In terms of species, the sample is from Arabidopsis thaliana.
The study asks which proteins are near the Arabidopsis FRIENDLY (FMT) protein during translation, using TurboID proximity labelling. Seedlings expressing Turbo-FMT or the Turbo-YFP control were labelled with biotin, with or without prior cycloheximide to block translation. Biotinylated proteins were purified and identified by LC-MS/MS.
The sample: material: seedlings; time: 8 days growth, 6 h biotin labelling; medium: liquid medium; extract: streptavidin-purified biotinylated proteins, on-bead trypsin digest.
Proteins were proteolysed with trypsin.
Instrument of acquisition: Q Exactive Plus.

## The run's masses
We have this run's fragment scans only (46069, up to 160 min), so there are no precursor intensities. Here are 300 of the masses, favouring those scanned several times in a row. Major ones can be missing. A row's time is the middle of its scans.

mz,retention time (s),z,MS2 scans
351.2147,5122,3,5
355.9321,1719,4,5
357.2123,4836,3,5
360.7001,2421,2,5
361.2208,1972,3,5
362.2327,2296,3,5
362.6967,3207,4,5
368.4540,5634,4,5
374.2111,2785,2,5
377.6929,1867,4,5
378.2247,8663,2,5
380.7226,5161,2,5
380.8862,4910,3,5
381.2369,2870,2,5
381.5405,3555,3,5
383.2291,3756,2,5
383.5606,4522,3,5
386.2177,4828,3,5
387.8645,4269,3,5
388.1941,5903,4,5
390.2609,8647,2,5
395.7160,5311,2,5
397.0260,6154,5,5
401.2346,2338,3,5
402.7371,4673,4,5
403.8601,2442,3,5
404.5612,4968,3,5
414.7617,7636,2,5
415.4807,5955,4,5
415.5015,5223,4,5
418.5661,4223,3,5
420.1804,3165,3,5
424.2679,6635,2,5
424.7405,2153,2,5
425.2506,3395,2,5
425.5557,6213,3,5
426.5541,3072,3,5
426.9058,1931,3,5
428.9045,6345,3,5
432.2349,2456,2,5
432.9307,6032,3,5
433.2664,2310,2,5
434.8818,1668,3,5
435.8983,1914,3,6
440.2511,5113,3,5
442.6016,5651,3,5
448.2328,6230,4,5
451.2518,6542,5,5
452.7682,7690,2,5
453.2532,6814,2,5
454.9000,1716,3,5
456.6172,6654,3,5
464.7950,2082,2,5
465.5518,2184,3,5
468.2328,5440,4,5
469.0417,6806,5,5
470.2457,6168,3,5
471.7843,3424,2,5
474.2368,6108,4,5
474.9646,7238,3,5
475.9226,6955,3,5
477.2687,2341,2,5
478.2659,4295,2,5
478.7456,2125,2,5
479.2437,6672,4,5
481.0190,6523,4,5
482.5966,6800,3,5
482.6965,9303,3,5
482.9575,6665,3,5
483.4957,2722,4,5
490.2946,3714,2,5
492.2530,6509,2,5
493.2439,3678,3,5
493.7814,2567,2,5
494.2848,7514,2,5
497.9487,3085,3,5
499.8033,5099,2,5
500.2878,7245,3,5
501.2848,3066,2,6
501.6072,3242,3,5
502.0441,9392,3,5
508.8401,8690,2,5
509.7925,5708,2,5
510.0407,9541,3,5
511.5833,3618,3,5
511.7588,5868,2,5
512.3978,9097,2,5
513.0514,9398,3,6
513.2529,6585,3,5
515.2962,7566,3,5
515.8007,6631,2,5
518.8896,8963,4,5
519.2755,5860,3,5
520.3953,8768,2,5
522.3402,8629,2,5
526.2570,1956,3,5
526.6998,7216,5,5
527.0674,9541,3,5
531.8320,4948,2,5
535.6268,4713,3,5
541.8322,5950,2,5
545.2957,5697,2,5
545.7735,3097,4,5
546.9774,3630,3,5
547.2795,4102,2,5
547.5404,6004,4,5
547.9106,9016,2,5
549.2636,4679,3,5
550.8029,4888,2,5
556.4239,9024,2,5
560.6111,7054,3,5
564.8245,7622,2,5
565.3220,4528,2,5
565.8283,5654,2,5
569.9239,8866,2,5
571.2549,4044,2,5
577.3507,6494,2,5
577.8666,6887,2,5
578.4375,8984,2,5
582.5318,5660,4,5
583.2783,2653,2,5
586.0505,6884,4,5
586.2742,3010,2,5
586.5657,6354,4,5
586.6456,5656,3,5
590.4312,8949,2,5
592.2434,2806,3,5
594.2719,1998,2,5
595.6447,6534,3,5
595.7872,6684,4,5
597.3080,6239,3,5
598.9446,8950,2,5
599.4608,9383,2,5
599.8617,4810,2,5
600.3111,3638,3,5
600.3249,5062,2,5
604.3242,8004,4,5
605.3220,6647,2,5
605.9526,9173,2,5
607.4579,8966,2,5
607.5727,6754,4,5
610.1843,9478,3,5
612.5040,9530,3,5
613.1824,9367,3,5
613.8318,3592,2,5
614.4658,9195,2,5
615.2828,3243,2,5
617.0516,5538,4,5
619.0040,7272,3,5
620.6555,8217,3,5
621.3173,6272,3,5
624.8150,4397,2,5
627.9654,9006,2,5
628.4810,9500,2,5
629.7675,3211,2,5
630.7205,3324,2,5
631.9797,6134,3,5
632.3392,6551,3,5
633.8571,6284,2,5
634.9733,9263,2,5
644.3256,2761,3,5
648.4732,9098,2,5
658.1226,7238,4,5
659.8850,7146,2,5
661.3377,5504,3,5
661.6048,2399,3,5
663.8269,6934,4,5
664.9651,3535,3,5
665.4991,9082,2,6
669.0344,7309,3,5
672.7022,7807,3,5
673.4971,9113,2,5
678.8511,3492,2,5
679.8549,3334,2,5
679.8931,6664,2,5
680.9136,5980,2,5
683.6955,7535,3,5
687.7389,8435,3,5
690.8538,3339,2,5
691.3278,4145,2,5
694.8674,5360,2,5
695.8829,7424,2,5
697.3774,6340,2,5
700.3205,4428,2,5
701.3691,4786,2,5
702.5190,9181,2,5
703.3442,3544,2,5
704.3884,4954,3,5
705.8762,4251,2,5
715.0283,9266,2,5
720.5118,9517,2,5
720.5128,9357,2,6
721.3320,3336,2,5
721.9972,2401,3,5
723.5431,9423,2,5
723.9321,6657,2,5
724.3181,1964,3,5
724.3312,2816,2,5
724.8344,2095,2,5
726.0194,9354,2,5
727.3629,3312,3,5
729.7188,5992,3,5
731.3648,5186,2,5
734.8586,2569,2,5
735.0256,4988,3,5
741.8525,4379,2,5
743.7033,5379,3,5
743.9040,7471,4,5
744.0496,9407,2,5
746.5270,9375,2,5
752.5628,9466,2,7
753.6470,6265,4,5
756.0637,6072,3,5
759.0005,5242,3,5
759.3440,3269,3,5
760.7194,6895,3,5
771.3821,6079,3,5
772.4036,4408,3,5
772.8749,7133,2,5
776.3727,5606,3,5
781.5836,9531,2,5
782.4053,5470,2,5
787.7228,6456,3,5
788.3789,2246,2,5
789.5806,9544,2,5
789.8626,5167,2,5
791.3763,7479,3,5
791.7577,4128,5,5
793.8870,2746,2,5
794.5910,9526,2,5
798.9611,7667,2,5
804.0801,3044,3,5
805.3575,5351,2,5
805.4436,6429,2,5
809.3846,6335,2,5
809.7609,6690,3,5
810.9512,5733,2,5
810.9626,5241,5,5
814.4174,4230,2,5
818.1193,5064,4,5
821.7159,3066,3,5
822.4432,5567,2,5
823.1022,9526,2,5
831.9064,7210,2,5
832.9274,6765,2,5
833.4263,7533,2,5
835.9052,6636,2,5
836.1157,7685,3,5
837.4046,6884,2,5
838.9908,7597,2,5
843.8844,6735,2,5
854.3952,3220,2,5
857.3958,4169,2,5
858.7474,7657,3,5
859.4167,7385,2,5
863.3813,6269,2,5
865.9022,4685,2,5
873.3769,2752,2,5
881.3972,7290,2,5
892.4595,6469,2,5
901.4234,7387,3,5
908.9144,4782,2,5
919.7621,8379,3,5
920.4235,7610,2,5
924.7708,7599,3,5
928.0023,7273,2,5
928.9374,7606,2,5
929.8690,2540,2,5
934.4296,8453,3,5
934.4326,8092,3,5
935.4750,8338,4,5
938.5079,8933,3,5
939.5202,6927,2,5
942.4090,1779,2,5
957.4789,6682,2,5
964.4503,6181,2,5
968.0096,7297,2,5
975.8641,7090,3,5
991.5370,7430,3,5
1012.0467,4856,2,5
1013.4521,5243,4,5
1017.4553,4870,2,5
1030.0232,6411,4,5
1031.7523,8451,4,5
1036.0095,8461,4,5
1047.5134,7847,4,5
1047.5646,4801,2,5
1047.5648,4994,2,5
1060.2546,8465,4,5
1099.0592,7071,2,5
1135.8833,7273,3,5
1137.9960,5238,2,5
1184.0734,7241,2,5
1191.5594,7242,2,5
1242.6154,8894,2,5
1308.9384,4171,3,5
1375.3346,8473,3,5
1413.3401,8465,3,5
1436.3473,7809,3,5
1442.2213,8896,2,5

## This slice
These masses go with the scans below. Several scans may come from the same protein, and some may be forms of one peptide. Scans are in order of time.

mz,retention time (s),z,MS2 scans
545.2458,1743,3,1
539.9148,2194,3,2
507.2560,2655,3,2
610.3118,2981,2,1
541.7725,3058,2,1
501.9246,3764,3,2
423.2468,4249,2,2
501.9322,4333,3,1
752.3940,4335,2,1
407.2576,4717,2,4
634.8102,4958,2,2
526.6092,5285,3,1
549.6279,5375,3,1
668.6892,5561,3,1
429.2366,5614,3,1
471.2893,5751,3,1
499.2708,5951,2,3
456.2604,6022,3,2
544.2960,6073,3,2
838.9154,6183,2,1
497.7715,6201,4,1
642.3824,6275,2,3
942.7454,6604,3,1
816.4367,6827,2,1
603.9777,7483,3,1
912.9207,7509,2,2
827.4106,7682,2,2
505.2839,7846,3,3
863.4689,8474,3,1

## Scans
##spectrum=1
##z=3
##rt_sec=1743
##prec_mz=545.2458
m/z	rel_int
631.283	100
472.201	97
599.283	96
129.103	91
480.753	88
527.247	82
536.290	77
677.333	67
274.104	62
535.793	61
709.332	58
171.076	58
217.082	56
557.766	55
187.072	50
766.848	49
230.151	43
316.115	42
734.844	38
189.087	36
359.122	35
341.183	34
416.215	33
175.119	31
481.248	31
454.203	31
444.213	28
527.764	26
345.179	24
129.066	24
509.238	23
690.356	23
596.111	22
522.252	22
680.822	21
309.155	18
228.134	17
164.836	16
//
Rank 1: TDGVM(ox)ATHDEETRR (99%)
Peak assignments:
175.119	y1
690.356	y5
522.252	y8++
557.766	y9++
631.283	y10++
680.822	y11++
709.332	y12++
766.848	y13++
217.082	b2
274.104	b3
599.283	y10-CH4SO++
677.333	y12-CH4SO++
734.844	y13-CH4SO++
527.247	b6-CH4SO
189.087	a2

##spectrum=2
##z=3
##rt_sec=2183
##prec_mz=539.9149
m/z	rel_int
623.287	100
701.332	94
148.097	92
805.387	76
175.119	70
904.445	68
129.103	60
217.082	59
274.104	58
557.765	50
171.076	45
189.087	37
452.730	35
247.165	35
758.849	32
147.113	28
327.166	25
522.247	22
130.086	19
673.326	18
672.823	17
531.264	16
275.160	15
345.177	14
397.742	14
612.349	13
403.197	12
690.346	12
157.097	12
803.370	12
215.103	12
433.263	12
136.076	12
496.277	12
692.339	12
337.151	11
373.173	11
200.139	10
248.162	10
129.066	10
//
Against scan 1, this peptide measures about 15.99 Da lighter. The peaks in common include that scan's b2, b3, y1, y8++ and y9++. Shifted by that mass, divided by the ion's charge: scan 1's y10++ to 623.287, y11++ to 672.823, y12++ to 701.332, y13++ to 758.849.
Rank 1: TDGVMATHDEETRR (99%)
Peak assignments:
175.119	y1
805.387	y6
403.197	y6++
522.247	y8++
557.765	y9++
623.287	y10++
672.823	y11++
701.332	y12++
758.849	y13++
217.082	b2
274.104	b3
373.173	b4
673.326	y5-NH3
189.087	a2
345.177	a4
129.103	internal-GV-CO
157.097	internal-GV

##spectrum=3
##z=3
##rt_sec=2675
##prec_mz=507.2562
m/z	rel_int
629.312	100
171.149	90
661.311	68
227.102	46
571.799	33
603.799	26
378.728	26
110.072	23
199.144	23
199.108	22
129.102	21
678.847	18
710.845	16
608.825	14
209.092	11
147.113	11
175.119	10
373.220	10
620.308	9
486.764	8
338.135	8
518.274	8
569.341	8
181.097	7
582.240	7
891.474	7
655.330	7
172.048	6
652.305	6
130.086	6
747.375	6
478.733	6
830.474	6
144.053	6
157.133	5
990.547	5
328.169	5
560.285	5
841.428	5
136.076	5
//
Rank 1: VVDSM(ox)TDNLRPTR (99%)
Peak assignments:
175.119	y1
373.220	y3
378.728	y6++
486.764	y8++
560.285	y9++
603.799	y10++
661.311	y11++
710.845	y12++
199.144	b2
571.799	y10-CH4SO++
629.312	y11-CH4SO++
652.305	y11-H2O++
678.847	y12-CH4SO++
171.149	a2
181.097	internal-PT-H2O
199.108	internal-PT

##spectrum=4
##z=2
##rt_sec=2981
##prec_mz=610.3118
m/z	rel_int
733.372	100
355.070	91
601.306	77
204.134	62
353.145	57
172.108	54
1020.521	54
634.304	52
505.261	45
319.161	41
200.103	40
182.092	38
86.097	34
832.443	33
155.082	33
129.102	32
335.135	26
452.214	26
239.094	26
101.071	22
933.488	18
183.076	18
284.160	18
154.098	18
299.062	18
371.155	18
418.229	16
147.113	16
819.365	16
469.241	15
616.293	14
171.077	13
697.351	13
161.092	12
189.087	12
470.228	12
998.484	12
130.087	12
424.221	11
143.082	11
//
Rank 1: QASTVVESVDGK (99%)
Peak assignments:
147.113	y1
204.134	y2
319.161	y3
418.229	y4
505.261	y5
634.304	y6
733.372	y7
832.443	y8
933.488	y9
1020.521	y10
200.103	b2
129.102	y1-H2O
130.087	y1-NH3
616.293	y6-H2O
182.092	b2-H2O
183.076	b2-NH3
371.155	b4-NH3
469.241	b5-H2O
470.228	b5-NH3
697.351	b7-H2O
998.484	b10-H2O
101.071	a1
172.108	a2
601.306	prec-H2O++
161.092	internal-ST-CO
171.077	internal-ST-H2O
189.087	internal-ST

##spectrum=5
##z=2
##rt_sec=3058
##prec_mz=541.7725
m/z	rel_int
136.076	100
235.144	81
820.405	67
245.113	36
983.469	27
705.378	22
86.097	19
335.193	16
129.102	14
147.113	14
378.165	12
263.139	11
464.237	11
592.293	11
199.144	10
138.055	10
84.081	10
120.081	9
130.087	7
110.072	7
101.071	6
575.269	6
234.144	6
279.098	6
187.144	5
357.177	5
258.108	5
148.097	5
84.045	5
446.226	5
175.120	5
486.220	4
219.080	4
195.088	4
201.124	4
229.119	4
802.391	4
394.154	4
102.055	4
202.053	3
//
Rank 1: VYDLQETSK (99%)
Peak assignments:
147.113	y1
234.144	y2
335.193	y3
464.237	y4
592.293	y5
705.378	y6
820.405	y7
983.469	y8
263.139	b2
378.165	b3
129.102	y1-H2O
130.087	y1-NH3
446.226	y4-H2O
575.269	y5-NH3
802.391	y7-H2O
235.144	a2
201.124	internal-DL-CO
229.119	internal-DL
258.108	internal-QE
279.098	internal-YD
357.177	internal-DLQ
486.220	internal-DLQE
84.045	E-H2O immonium
84.081	K-NH3 immonium
86.097	L/I immonium
101.071	Q immonium
102.055	E immonium
136.076	Y immonium

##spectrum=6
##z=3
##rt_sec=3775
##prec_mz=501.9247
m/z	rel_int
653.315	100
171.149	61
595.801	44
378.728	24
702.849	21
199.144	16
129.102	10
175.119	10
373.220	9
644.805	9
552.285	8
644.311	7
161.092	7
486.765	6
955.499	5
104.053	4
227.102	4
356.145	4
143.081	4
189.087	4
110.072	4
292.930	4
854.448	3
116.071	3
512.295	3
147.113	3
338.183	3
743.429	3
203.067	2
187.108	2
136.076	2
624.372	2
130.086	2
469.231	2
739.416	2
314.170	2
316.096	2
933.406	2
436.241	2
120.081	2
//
Relative to scan 3, this peptide measures about 15.99 Da lighter. Recurring here: scan 3's b2, y1, y3, y6++ and y8++. Moved by the same mass, divided by the ion's charge: that scan's y9++ to 552.285, y10++ to 595.801, y11++ to 653.315, y12++ to 702.849.
Rank 1: VVDSMTDNLRPTR (99%)
Peak assignments:
175.119	y1
373.220	y3
378.728	y6++
436.241	y7++
486.765	y8++
552.285	y9++
595.801	y10++
653.315	y11++
702.849	y12++
199.144	b2
314.170	b3
512.295	y4-NH3
739.416	y6-NH3
854.448	y7-NH3
955.499	y8-NH3
644.311	y11-H2O++
644.805	y11-NH3++
171.149	a2
203.067	internal-DS
104.053	M immonium

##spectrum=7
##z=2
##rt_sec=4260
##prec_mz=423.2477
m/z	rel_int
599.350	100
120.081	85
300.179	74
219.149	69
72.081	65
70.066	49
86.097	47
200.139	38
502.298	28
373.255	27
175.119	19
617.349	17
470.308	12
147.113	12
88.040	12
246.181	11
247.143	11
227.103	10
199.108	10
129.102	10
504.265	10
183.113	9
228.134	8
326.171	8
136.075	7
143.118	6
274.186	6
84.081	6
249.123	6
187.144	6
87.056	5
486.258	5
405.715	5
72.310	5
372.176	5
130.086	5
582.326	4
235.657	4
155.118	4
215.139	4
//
Rank 1: VFPEVVR (99%)
Peak assignments:
175.119	y1
274.186	y2
373.255	y3
502.298	y4
599.350	y5
300.179	y5++
247.143	b2
582.326	y5-NH3
219.149	a2
199.108	internal-PE-CO
227.103	internal-PE
326.171	internal-PEV
70.066	P immonium
72.081	V immonium
120.081	F immonium

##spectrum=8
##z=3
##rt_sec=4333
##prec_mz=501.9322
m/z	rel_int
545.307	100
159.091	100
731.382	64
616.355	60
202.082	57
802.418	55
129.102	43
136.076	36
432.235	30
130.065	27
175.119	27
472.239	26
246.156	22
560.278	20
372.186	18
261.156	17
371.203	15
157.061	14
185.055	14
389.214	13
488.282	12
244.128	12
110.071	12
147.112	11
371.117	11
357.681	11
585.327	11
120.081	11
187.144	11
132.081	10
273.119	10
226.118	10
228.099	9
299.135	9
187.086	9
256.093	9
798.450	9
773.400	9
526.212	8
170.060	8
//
Rank 1: DKEVISTWGVQNK (99%)
Peak assignments:
147.112	y1
261.156	y2
389.214	y3
488.282	y4
545.307	y5
731.382	y6
244.128	b2
187.086	b3++
472.239	b4
585.327	b5
773.400	b7
129.102	y1-H2O
371.203	y3-H2O
372.186	y3-NH3
357.681	y6-NH3++
226.118	b2-H2O
159.091	W immonium
Further peaks fit a co-eluting peptide: SNADALWAR/2 at m/z 502.25, with y1 175.119, b2 202.082, y2 246.156, b3 273.119, y3 432.235, y5 616.355, y7 802.418

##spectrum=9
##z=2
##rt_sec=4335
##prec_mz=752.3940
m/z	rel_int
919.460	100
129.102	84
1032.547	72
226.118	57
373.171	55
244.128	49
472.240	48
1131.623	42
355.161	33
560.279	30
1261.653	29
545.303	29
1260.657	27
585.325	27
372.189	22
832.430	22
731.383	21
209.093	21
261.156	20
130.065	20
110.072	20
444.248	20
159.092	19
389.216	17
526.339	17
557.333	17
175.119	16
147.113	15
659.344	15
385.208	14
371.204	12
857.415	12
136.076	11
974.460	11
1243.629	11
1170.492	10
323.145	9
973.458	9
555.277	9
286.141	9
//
Same neutral mass as scan 8, at another charge and at about the same time. Shared peaks include that scan's b2, b4, b5, y1, y2, y3, y5 and y6.
Rank 1: DKEVISTWGVQNK (99%)
Peak assignments:
147.113	y1
261.156	y2
389.216	y3
545.303	y5
731.383	y6
832.430	y7
919.460	y8
1032.547	y9
1131.623	y10
1260.657	y11
244.128	b2
373.171	b3
472.240	b4
585.325	b5
1243.629	b11
129.102	y1-H2O
371.204	y3-H2O
372.189	y3-NH3
226.118	b2-H2O
355.161	b3-H2O
444.248	a4
557.333	a5
159.092	W immonium
1261.653	y11 isotope

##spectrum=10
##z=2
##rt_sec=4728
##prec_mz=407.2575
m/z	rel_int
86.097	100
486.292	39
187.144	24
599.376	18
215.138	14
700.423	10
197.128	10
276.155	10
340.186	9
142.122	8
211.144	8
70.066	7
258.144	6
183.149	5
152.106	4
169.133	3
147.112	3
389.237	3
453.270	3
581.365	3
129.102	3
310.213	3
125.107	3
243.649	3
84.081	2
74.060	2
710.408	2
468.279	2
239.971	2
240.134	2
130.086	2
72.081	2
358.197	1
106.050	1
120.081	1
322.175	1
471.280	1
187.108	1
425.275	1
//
Rank 1: LTLPLEK (99%)
Peak assignments:
147.112	y1
276.155	y2
389.237	y3
486.292	y4
243.649	y4++
599.376	y5
700.423	y6
215.138	b2
425.275	b4
129.102	y1-H2O
130.086	y1-NH3
258.144	y2-H2O
468.279	y4-H2O
581.365	y5-H2O
197.128	b2-H2O
310.213	b3-H2O
187.144	a2
183.149	internal-LP-CO
211.144	internal-LP
322.175	internal-PLE-H2O
340.186	internal-PLE
453.270	internal-LPLE
70.066	P immonium
74.060	T immonium
84.081	K-NH3 immonium
86.097	L/I immonium

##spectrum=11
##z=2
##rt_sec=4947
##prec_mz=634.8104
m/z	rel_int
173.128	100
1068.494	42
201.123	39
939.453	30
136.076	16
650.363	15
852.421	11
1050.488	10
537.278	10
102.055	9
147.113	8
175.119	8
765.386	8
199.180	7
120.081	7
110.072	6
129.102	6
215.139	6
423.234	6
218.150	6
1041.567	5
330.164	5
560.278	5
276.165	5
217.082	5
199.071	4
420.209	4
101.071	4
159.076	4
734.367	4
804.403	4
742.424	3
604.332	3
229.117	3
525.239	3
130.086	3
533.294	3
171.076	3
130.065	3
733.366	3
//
Rank 1: SIESSDLNFTR (99%)
Peak assignments:
175.119	y1
276.165	y2
423.234	y3
537.278	y4
650.363	y5
765.386	y6
852.421	y7
939.453	y8
1068.494	y9
201.123	b2
330.164	b3
1050.488	y9-H2O
173.128	a2
199.071	internal-ES-H2O
217.082	internal-ES
229.117	internal-DL
102.055	E immonium
120.081	F immonium

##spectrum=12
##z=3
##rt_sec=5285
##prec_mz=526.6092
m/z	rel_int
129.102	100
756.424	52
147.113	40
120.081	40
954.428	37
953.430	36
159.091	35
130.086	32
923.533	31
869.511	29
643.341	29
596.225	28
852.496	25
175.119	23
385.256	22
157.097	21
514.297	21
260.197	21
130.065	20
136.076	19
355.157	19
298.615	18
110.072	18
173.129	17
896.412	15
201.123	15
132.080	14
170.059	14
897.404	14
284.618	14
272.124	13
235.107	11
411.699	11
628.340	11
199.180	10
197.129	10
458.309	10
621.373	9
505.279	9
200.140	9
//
Rank 1: M(ox)HSSHLLLEEPIR (99%)
Peak assignments:
175.119	y1
385.256	y3
514.297	y4
643.341	y5
756.424	y6
869.511	y7
596.225	b5
298.615	b5++
355.157	b6++
411.699	b7++
505.279	prec-CH4SO+++
110.072	H immonium

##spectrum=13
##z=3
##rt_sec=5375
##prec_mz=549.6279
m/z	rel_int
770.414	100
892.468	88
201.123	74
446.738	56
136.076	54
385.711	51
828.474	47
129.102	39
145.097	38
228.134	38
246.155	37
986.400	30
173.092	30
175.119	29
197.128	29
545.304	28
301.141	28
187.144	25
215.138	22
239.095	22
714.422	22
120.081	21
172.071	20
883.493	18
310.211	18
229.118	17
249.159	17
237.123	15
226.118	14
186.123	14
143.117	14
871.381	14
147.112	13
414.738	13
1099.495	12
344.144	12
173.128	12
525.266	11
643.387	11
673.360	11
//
Rank 1: NGSGLINVPM(ox)TFRPK (60%)
Peak assignments:
147.112	y1
892.468	y7
446.738	y7++
172.071	b2
129.102	y1-H2O
828.474	y7-CH4SO
414.738	y7-CH4SO++
525.266	b6-NH3
120.081	F immonium

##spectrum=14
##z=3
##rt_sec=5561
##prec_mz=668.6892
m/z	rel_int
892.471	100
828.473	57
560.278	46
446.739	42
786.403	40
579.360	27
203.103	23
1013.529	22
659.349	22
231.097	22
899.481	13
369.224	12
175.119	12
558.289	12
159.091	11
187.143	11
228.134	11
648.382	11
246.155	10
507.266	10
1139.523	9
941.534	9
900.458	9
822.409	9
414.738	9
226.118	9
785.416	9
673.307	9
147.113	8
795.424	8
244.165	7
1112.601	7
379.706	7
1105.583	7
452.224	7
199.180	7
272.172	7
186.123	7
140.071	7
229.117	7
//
Rank 1: LDKN(deam)GSGLINVPM(ox)TFRPK (90%)
Peak assignments:
147.113	y1
244.165	y2
648.382	y5
795.424	y6
892.471	y7
446.739	y7++
1105.583	y9
229.117	b2
673.307	b7
786.403	b8
899.481	b9
1013.529	b10
507.266	b10++
1112.601	b11
828.473	y7-CH4SO
414.738	y7-CH4SO++
228.134	internal-IN

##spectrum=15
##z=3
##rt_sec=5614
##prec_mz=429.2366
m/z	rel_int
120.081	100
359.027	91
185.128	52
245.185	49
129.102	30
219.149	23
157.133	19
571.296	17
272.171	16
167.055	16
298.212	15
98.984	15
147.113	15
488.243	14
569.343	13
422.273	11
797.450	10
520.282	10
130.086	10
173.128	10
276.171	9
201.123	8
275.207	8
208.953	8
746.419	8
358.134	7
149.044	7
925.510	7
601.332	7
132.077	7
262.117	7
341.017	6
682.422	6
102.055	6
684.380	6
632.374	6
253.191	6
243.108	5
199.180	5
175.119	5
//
Rank 1: VFNQDLFFKK (99%)
Peak assignments:
147.113	y1
275.207	y2
422.273	y3
569.343	y4
682.422	y5
797.450	y6
925.510	y7
520.282	y8++
129.102	y1-H2O
130.086	y1-NH3
219.149	a2
358.134	internal-NQD
120.081	F immonium

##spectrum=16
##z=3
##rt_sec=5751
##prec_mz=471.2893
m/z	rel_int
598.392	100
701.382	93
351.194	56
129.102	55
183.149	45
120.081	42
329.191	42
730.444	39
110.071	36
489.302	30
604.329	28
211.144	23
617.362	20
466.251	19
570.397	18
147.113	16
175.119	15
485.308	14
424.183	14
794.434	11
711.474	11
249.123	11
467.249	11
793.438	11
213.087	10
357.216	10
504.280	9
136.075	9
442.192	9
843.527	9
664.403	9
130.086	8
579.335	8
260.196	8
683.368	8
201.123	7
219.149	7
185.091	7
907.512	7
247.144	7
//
Rank 1: KLVSGLIPDAGTLK (99%)
Peak assignments:
147.113	y1
260.196	y2
489.302	y5
604.329	y6
701.382	y7
351.194	y7++
485.308	b5
598.392	b6
711.474	b7
129.102	y1-H2O
130.086	y1-NH3
201.123	y4-NH3++
683.368	y7-H2O
570.397	a6
183.149	internal-IP-CO
185.091	internal-PD-CO
211.144	internal-IP
213.087	internal-PD
357.216	internal-LVSG
442.192	internal-PDAGT

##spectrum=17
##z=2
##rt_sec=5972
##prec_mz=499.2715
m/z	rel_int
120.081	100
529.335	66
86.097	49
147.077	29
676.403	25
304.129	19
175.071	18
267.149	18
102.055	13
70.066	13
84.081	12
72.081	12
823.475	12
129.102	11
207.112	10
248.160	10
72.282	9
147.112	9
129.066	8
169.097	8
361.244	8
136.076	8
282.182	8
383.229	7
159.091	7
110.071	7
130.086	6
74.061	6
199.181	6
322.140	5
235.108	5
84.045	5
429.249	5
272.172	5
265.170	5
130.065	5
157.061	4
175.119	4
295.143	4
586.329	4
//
Rank 1: SSFFPALTK (99%)
Peak assignments:
147.112	y1
248.160	y2
361.244	y3
529.335	y5
265.170	y5++
676.403	y6
823.475	y7
175.071	b2
322.140	b3
129.102	y1-H2O
130.086	y1-NH3
157.061	b2-H2O
304.129	b3-H2O
147.077	a2
169.097	internal-PA
207.112	internal-SF-CO
235.108	internal-SF
267.149	internal-FF-CO
282.182	internal-PAL
295.143	internal-FF
383.229	internal-PALT
429.249	internal-FPAL
70.066	P immonium
74.061	T immonium
84.081	K-NH3 immonium
86.097	L/I immonium
120.081	F immonium

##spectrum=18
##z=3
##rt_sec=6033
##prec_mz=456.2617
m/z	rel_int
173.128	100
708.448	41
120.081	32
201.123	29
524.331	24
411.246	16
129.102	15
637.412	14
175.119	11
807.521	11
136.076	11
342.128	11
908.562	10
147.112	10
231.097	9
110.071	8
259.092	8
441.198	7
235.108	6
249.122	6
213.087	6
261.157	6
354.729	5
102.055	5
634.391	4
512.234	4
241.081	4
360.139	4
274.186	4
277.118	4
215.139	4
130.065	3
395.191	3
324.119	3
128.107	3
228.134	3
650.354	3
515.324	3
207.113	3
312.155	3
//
Rank 1: SLEETVAILHVR (99%)
Peak assignments:
175.119	y1
274.186	y2
411.246	y3
524.331	y4
637.412	y5
708.448	y6
354.729	y6++
807.521	y7
908.562	y8
201.123	b2
312.155	b3-H2O
441.198	b4-H2O
173.128	a2
213.087	internal-ET-H2O
231.097	internal-ET
241.081	internal-EE-H2O
259.092	internal-EE
342.128	internal-EET-H2O
360.139	internal-EET
102.055	E immonium
110.071	H immonium

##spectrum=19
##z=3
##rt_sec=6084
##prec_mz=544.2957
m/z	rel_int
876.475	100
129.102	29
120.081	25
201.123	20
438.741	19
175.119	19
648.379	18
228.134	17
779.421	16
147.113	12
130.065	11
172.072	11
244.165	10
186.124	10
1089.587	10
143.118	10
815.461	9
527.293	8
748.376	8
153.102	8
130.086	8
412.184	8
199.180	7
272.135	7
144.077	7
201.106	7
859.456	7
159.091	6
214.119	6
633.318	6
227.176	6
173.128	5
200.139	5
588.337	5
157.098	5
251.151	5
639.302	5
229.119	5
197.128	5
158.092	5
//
Compared with scan 14, this peptide measures about 373.18 Da lighter. The peaks in common include scan 14's y1, y2 and y5.
Rank 1: NGSGLINVPMTFRPK (99%)
Peak assignments:
147.113	y1
244.165	y2
648.379	y5
779.421	y6
876.475	y7
438.741	y7++
1089.587	y9
172.072	b2
129.102	y1-H2O
130.086	y1-NH3
859.456	y7-NH3
412.184	b5-NH3
144.077	a2
186.124	internal-NV-CO
197.128	internal-VP
199.180	internal-LI-CO
200.139	internal-IN-CO
214.119	internal-NV
227.176	internal-LI
228.134	internal-IN
633.318	internal-PMTFR
120.081	F immonium

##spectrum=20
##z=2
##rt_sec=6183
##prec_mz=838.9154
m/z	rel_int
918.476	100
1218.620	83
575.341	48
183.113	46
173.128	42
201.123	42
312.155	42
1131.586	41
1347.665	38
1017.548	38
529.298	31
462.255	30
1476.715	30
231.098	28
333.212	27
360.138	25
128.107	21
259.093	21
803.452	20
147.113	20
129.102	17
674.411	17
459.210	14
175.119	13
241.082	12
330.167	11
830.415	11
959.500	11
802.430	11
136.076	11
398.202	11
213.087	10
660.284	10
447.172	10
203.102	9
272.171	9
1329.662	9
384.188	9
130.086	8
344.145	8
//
Rank 1: VTEESNVDEVIESVK (99%)
Peak assignments:
147.113	y1
333.212	y3
462.255	y4
575.341	y5
674.411	y6
803.452	y7
918.476	y8
1017.548	y9
1131.586	y10
1218.620	y11
1347.665	y12
1476.715	y13
201.123	b2
330.167	b3
459.210	b4
660.284	b6
129.102	y1-H2O
130.086	y1-NH3
1329.662	y12-H2O
183.113	b2-H2O
312.155	b3-H2O
173.128	a2
203.102	internal-TE-CO
213.087	internal-TE-H2O
231.098	internal-TE
241.082	internal-EE-H2O
259.093	internal-EE
344.145	internal-VDE
360.138	internal-TEE
447.172	internal-TEES

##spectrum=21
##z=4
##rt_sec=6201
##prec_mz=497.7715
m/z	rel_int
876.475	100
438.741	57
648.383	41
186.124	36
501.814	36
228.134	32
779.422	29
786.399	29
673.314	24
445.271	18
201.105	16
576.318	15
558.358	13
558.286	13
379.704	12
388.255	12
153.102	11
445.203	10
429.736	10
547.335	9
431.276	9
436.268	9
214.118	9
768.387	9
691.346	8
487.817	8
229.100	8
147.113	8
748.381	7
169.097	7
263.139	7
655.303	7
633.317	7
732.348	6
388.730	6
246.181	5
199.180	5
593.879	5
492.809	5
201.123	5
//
Against scan 14, the neutral mass is about 15.99 Da lighter. Shared peaks include that scan's b7, b8, y1 and y5. Moved by the same mass, divided by the ion's charge: that scan's y6 to 779.422, y7 to 876.475, y7++ to 438.741.
Rank 1: LDKN(deam)GSGLINVPMTFRPK (80%)
Peak assignments:
147.113	y1
547.335	y4
648.383	y5
779.422	y6
876.475	y7
438.741	y7++
673.314	b7
786.399	b8
429.736	y7-H2O++
655.303	b7-H2O
768.387	b8-H2O
201.123	a2
186.124	internal-NV-CO
201.105	internal-PM-CO
214.118	internal-NV
228.134	internal-IN
229.100	internal-PM
633.317	internal-PMTFR

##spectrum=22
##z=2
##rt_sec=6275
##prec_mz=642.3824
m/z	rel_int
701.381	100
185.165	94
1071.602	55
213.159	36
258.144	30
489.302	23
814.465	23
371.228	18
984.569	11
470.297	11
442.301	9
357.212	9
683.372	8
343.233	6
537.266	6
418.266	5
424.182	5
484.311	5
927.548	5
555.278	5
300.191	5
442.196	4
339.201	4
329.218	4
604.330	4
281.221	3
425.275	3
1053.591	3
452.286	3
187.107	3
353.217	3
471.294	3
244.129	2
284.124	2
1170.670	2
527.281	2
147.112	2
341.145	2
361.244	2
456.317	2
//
Relative to scan 16, the neutral mass is about 128.10 Da lighter. The peaks in common include scan 16's y1, y5, y6 and y7. Moved by the same mass: that scan's b5 to 357.212 (b4 here), b6 to 470.297 (b5 here).
Rank 1: LVSGLIPDAGTLK (99%)
Peak assignments:
147.112	y1
361.244	y3
418.266	y4
489.302	y5
604.330	y6
701.381	y7
814.465	y8
927.548	y9
984.569	y10
1071.602	y11
1170.670	y12
213.159	b2
300.191	b3
357.212	b4
470.297	b5
343.233	y3-H2O
471.294	y5-H2O
683.372	y7-H2O
1053.591	y11-H2O
339.201	b4-H2O
452.286	b5-H2O
185.165	a2
329.218	a4
442.301	a5
187.107	internal-VS
244.129	internal-VSG
258.144	internal-SGL
284.124	internal-PDA
341.145	internal-PDAG
371.228	internal-SGLI
555.278	internal-PDAGTL

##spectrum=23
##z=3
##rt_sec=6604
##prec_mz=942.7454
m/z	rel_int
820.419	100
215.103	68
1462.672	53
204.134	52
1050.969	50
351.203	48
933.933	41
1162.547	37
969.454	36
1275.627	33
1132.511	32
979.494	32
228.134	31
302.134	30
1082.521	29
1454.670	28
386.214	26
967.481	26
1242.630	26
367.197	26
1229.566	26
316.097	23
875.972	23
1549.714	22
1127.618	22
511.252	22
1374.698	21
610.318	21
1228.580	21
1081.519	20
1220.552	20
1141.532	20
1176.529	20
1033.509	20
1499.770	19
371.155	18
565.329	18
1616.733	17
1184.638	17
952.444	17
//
Rank 1: VDSSSSYYASTESPHSADMQMTLFGK (99%)
Peak assignments:
204.134	y2
351.203	y3
565.329	y5
1141.532	y10
1228.580	y11
1462.672	y13
1549.714	y14
933.933	y17++
969.454	y18++
1050.969	y19++
1132.511	y20++
215.103	b2
302.134	b3
371.155	b4-H2O

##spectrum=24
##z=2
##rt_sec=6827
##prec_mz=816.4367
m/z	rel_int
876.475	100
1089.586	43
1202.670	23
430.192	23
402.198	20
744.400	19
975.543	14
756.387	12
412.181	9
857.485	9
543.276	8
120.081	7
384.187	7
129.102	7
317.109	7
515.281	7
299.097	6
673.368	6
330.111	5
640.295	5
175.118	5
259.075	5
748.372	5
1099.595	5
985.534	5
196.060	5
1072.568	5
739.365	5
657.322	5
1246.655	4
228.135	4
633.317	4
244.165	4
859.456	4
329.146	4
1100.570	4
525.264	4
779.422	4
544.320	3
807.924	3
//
Against scan 19, this peptide measures about 0.99 Da heavier. Shared peaks include that scan's y2, y6, y7 and y9.
Rank 1: N(deam)GSGLINVPMTFRPK (85%)
Peak assignments:
244.165	y2
779.422	y6
876.475	y7
975.543	y8
1089.586	y9
1202.670	y10
317.109	b4
430.192	b5
543.276	b6
657.322	b7
756.387	b8
129.102	y1-H2O
859.456	y7-NH3
1072.568	y9-NH3
299.097	b4-H2O
412.181	b5-H2O
525.264	b6-H2O
640.295	b7-NH3
739.365	b8-NH3
402.198	a5
515.281	a6
807.924	prec-NH3++
228.135	internal-IN
633.317	internal-PMTFR
120.081	F immonium

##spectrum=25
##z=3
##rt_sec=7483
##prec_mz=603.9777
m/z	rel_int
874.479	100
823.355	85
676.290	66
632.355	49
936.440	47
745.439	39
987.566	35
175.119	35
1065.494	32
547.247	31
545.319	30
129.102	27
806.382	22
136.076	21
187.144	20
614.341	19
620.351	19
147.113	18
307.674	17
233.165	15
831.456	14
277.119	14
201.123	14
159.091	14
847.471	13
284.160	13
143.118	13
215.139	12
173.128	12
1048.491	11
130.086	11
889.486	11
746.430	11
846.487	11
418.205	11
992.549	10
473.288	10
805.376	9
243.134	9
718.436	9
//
Rank 1: RFLQSLELFEENER (99%)
Peak assignments:
175.119	y1
418.205	y3
547.247	y4
676.290	y5
823.355	y6
936.440	y7
1065.494	y8
545.319	b4
632.355	b5
745.439	b6
874.479	b7
987.566	b8
614.341	b5-H2O
307.674	b5-H2O++
846.487	a7
173.128	internal-SL-CO
201.123	internal-SL
215.139	internal-LE-CO
243.134	internal-LE
277.119	internal-FE

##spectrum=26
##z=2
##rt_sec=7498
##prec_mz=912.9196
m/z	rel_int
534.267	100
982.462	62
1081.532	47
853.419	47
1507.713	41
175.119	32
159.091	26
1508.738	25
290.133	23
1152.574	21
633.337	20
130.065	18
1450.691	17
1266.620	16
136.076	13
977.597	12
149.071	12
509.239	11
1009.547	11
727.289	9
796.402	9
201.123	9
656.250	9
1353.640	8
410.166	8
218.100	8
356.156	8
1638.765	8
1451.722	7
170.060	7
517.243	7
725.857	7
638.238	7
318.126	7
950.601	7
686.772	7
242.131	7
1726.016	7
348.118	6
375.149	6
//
Rank 1: WMGPSNAVEGYVPFDR (99%)
Peak assignments:
175.119	y1
534.267	y4
633.337	y5
796.402	y6
853.419	y7
982.462	y8
1081.532	y9
1152.574	y10
1266.620	y11
1353.640	y12
1450.691	y13
725.857	y13++
1507.713	y14
1638.765	y15
318.126	b2
375.149	b3
517.243	y4-NH3
656.250	b6-NH3
727.289	b7-NH3
290.133	a2
356.156	internal-GPSN
136.076	Y immonium
159.091	W immonium

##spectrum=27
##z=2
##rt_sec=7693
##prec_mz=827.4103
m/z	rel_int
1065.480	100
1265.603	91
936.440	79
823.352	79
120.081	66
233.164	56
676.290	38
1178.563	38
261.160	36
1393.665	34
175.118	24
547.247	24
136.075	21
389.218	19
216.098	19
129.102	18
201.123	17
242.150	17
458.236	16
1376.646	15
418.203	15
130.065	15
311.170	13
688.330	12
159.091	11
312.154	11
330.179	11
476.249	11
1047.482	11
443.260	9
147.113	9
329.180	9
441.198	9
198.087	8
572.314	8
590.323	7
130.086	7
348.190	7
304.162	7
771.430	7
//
Relative to scan 25, the neutral mass is about 156.11 Da lighter. The peaks in common include scan 25's y1, y3, y4, y5, y6, y7 and y8. Shifted by that mass: that scan's b4 to 389.218 (b3 here), b5 to 476.249 (b4 here).
Rank 1: FLQSLELFEENER (99%)
Peak assignments:
175.118	y1
304.162	y2
418.203	y3
547.247	y4
676.290	y5
823.352	y6
936.440	y7
1065.480	y8
1178.563	y9
1265.603	y10
1393.665	y11
261.160	b2
389.218	b3
476.249	b4
1047.482	y8-H2O
1376.646	y11-NH3
688.330	y11-H2O++
458.236	b4-H2O
572.314	b5-NH3
233.164	a2
198.087	internal-QS-H2O
201.123	internal-SL
216.098	internal-QS
242.150	internal-LQ
311.170	internal-LQS-H2O
329.180	internal-LQS
120.081	F immonium

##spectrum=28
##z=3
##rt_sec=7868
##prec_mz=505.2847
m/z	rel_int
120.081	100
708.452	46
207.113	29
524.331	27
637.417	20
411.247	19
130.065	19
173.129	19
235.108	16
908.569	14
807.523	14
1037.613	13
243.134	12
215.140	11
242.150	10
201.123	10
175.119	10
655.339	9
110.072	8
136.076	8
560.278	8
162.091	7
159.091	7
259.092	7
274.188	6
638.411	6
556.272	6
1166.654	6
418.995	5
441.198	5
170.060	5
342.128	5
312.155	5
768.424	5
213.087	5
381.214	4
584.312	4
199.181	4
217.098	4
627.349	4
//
Compared with scan 18, this peptide measures about 147.07 Da heavier. The peaks in common include scan 18's y1, y2, y3, y4, y5, y6, y7 and y8.
Rank 1: FSLEETVAILHVR (99%)
Peak assignments:
175.119	y1
274.188	y2
411.247	y3
524.331	y4
637.417	y5
708.452	y6
807.523	y7
908.569	y8
1037.613	y9
1166.654	y10
235.108	b2
217.098	b2-H2O
207.113	a2
173.129	internal-SL-CO
201.123	internal-SL
215.140	internal-LE-CO
243.134	internal-LE
259.092	internal-EE
110.072	H immonium
120.081	F immonium

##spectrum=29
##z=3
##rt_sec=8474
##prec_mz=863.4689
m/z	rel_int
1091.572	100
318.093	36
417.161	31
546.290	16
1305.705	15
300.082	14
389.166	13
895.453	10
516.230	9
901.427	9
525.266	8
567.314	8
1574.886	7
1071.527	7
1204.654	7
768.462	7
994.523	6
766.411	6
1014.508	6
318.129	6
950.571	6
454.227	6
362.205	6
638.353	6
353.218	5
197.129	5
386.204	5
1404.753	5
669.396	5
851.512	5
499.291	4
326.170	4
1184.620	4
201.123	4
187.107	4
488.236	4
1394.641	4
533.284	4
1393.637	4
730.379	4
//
Rank 1: DSDVVGSQLIGLVTIPVEQIYSGAK (99%)
Peak assignments:
362.205	y4
525.266	y5
638.353	y6
766.411	y7
895.453	y8
994.523	y9
1091.572	y10
546.290	y10++
1204.654	y11
1305.705	y12
1574.886	y15
318.093	b3
417.161	b4
516.230	b5
901.427	b9
1014.508	b10
1071.527	b11
1184.620	b12
201.123	y2-NH3
300.082	b3-H2O
389.166	a4
488.236	a5
197.129	internal-PV
326.170	internal-PVE
386.204	internal-GSQL
454.227	internal-PVEQ
567.314	internal-PVEQI
730.379	internal-PVEQIY

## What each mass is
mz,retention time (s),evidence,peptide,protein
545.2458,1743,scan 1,TDGVM(ox)ATHDEETRR,PLDBETA1
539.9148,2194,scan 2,TDGVMATHDEETRR,PLDBETA1
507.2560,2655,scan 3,VVDSM(ox)TDNLRPTR,Pyruvate kinase (Q9SJQ0)
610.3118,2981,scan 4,QASTVVESVDGK,At5g26760
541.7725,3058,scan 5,VYDLQETSK,At5g26760
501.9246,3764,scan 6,VVDSMTDNLRPTR,Pyruvate kinase (Q9SJQ0)
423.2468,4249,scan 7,VFPEVVR,Gb|AAD26879.1 (Q9FG63)
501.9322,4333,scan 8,DKEVISTWGVQNK,Pyruvate kinase (Q9SJQ0)
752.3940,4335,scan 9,DKEVISTWGVQNK,Pyruvate kinase (Q9SJQ0)
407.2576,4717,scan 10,LTLPLEK,hypothetical protein (A0A7G2EKA0)
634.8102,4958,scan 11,SIESSDLNFTR,Gb|AAD26879.1 (Q9FG63)
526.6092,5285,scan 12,M(ox)HSSHLLLEEPIR,Pyruvate kinase (Q9SJQ0)
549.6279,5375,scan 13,NGSGLINVPM(ox)TFRPK (uncertain),"hypothetical protein (A0A7G2EKA0), if the peptide is right"
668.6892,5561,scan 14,LDKN(deam)GSGLINVPM(ox)TFRPK,hypothetical protein (A0A7G2EKA0)
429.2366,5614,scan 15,VFNQDLFFKK,Pyruvate kinase (Q9SJQ0)
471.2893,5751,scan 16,KLVSGLIPDAGTLK,hypothetical protein (A0A7G2EKA0)
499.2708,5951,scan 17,SSFFPALTK,Pyruvate kinase (Q9SJQ0)
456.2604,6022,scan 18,SLEETVAILHVR,hypothetical protein (A0A7G2EKA0)
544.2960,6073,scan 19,NGSGLINVPMTFRPK,hypothetical protein (A0A7G2EKA0)
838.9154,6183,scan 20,VTEESNVDEVIESVK,Gb|AAD26879.1 (Q9FG63)
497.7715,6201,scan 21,LDKN(deam)GSGLINVPMTFRPK (uncertain),"hypothetical protein (A0A7G2EKA0), if the peptide is right"
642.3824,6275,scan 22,LVSGLIPDAGTLK,hypothetical protein (A0A7G2EKA0)
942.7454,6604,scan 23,VDSSSSYYASTESPHSADMQMTLFGK,PLDBETA1
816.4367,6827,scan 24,N(deam)GSGLINVPMTFRPK,hypothetical protein (A0A7G2EKA0)
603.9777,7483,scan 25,RFLQSLELFEENER,Gb|AAD26879.1 (Q9FG63)
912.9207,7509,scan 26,WMGPSNAVEGYVPFDR,At5g26760
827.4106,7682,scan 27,FLQSLELFEENER,Gb|AAD26879.1 (Q9FG63)
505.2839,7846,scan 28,FSLEETVAILHVR,hypothetical protein (A0A7G2EKA0)
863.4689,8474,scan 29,DSDVVGSQLIGLVTIPVEQIYSGAK,PLDBETA1

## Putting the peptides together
- Scans 1, 2, 23 and 29: 3 peptides of Phospholipase D beta 1 (PLDBETA1, P93733). These scans cover residues 238-263, 364-388 and 552-565 of its 1083 residues.
- Scans 3, 6, 8, 9, 12, 15 and 17: 5 peptides of Pyruvate kinase (At2g36580, Q9SJQ0). These scans cover residues 1-13, 23-31, 208-220, 315-327 and 373-382 of its 527 residues.
- Scans 4, 5 and 26: 3 peptides of Putative RNA polymerase II subunit B1 CTD phosphatase RPAP2 homolog (At5g26760, F4K1B1). These scans cover residues 84-92, 168-183 and 226-237 of its 735 residues.
- Scans 7, 11, 20, 25 and 27: 5 peptides of Gb|AAD26879.1 (Q9FG63). These scans cover residues 69-79, 148-161, 282-296 and 376-382 of its 429 residues.
- Scans 10, 14, 16, 18, 19, 22, 24 and 28: 7 peptides of hypothetical protein (AT9943_LOCUS9383, A0A7G2EKA0). These scans cover residues 114-127, 176-182, 204-216 and 252-269 of its 335 residues. Scans 13 and 21 may belong here too.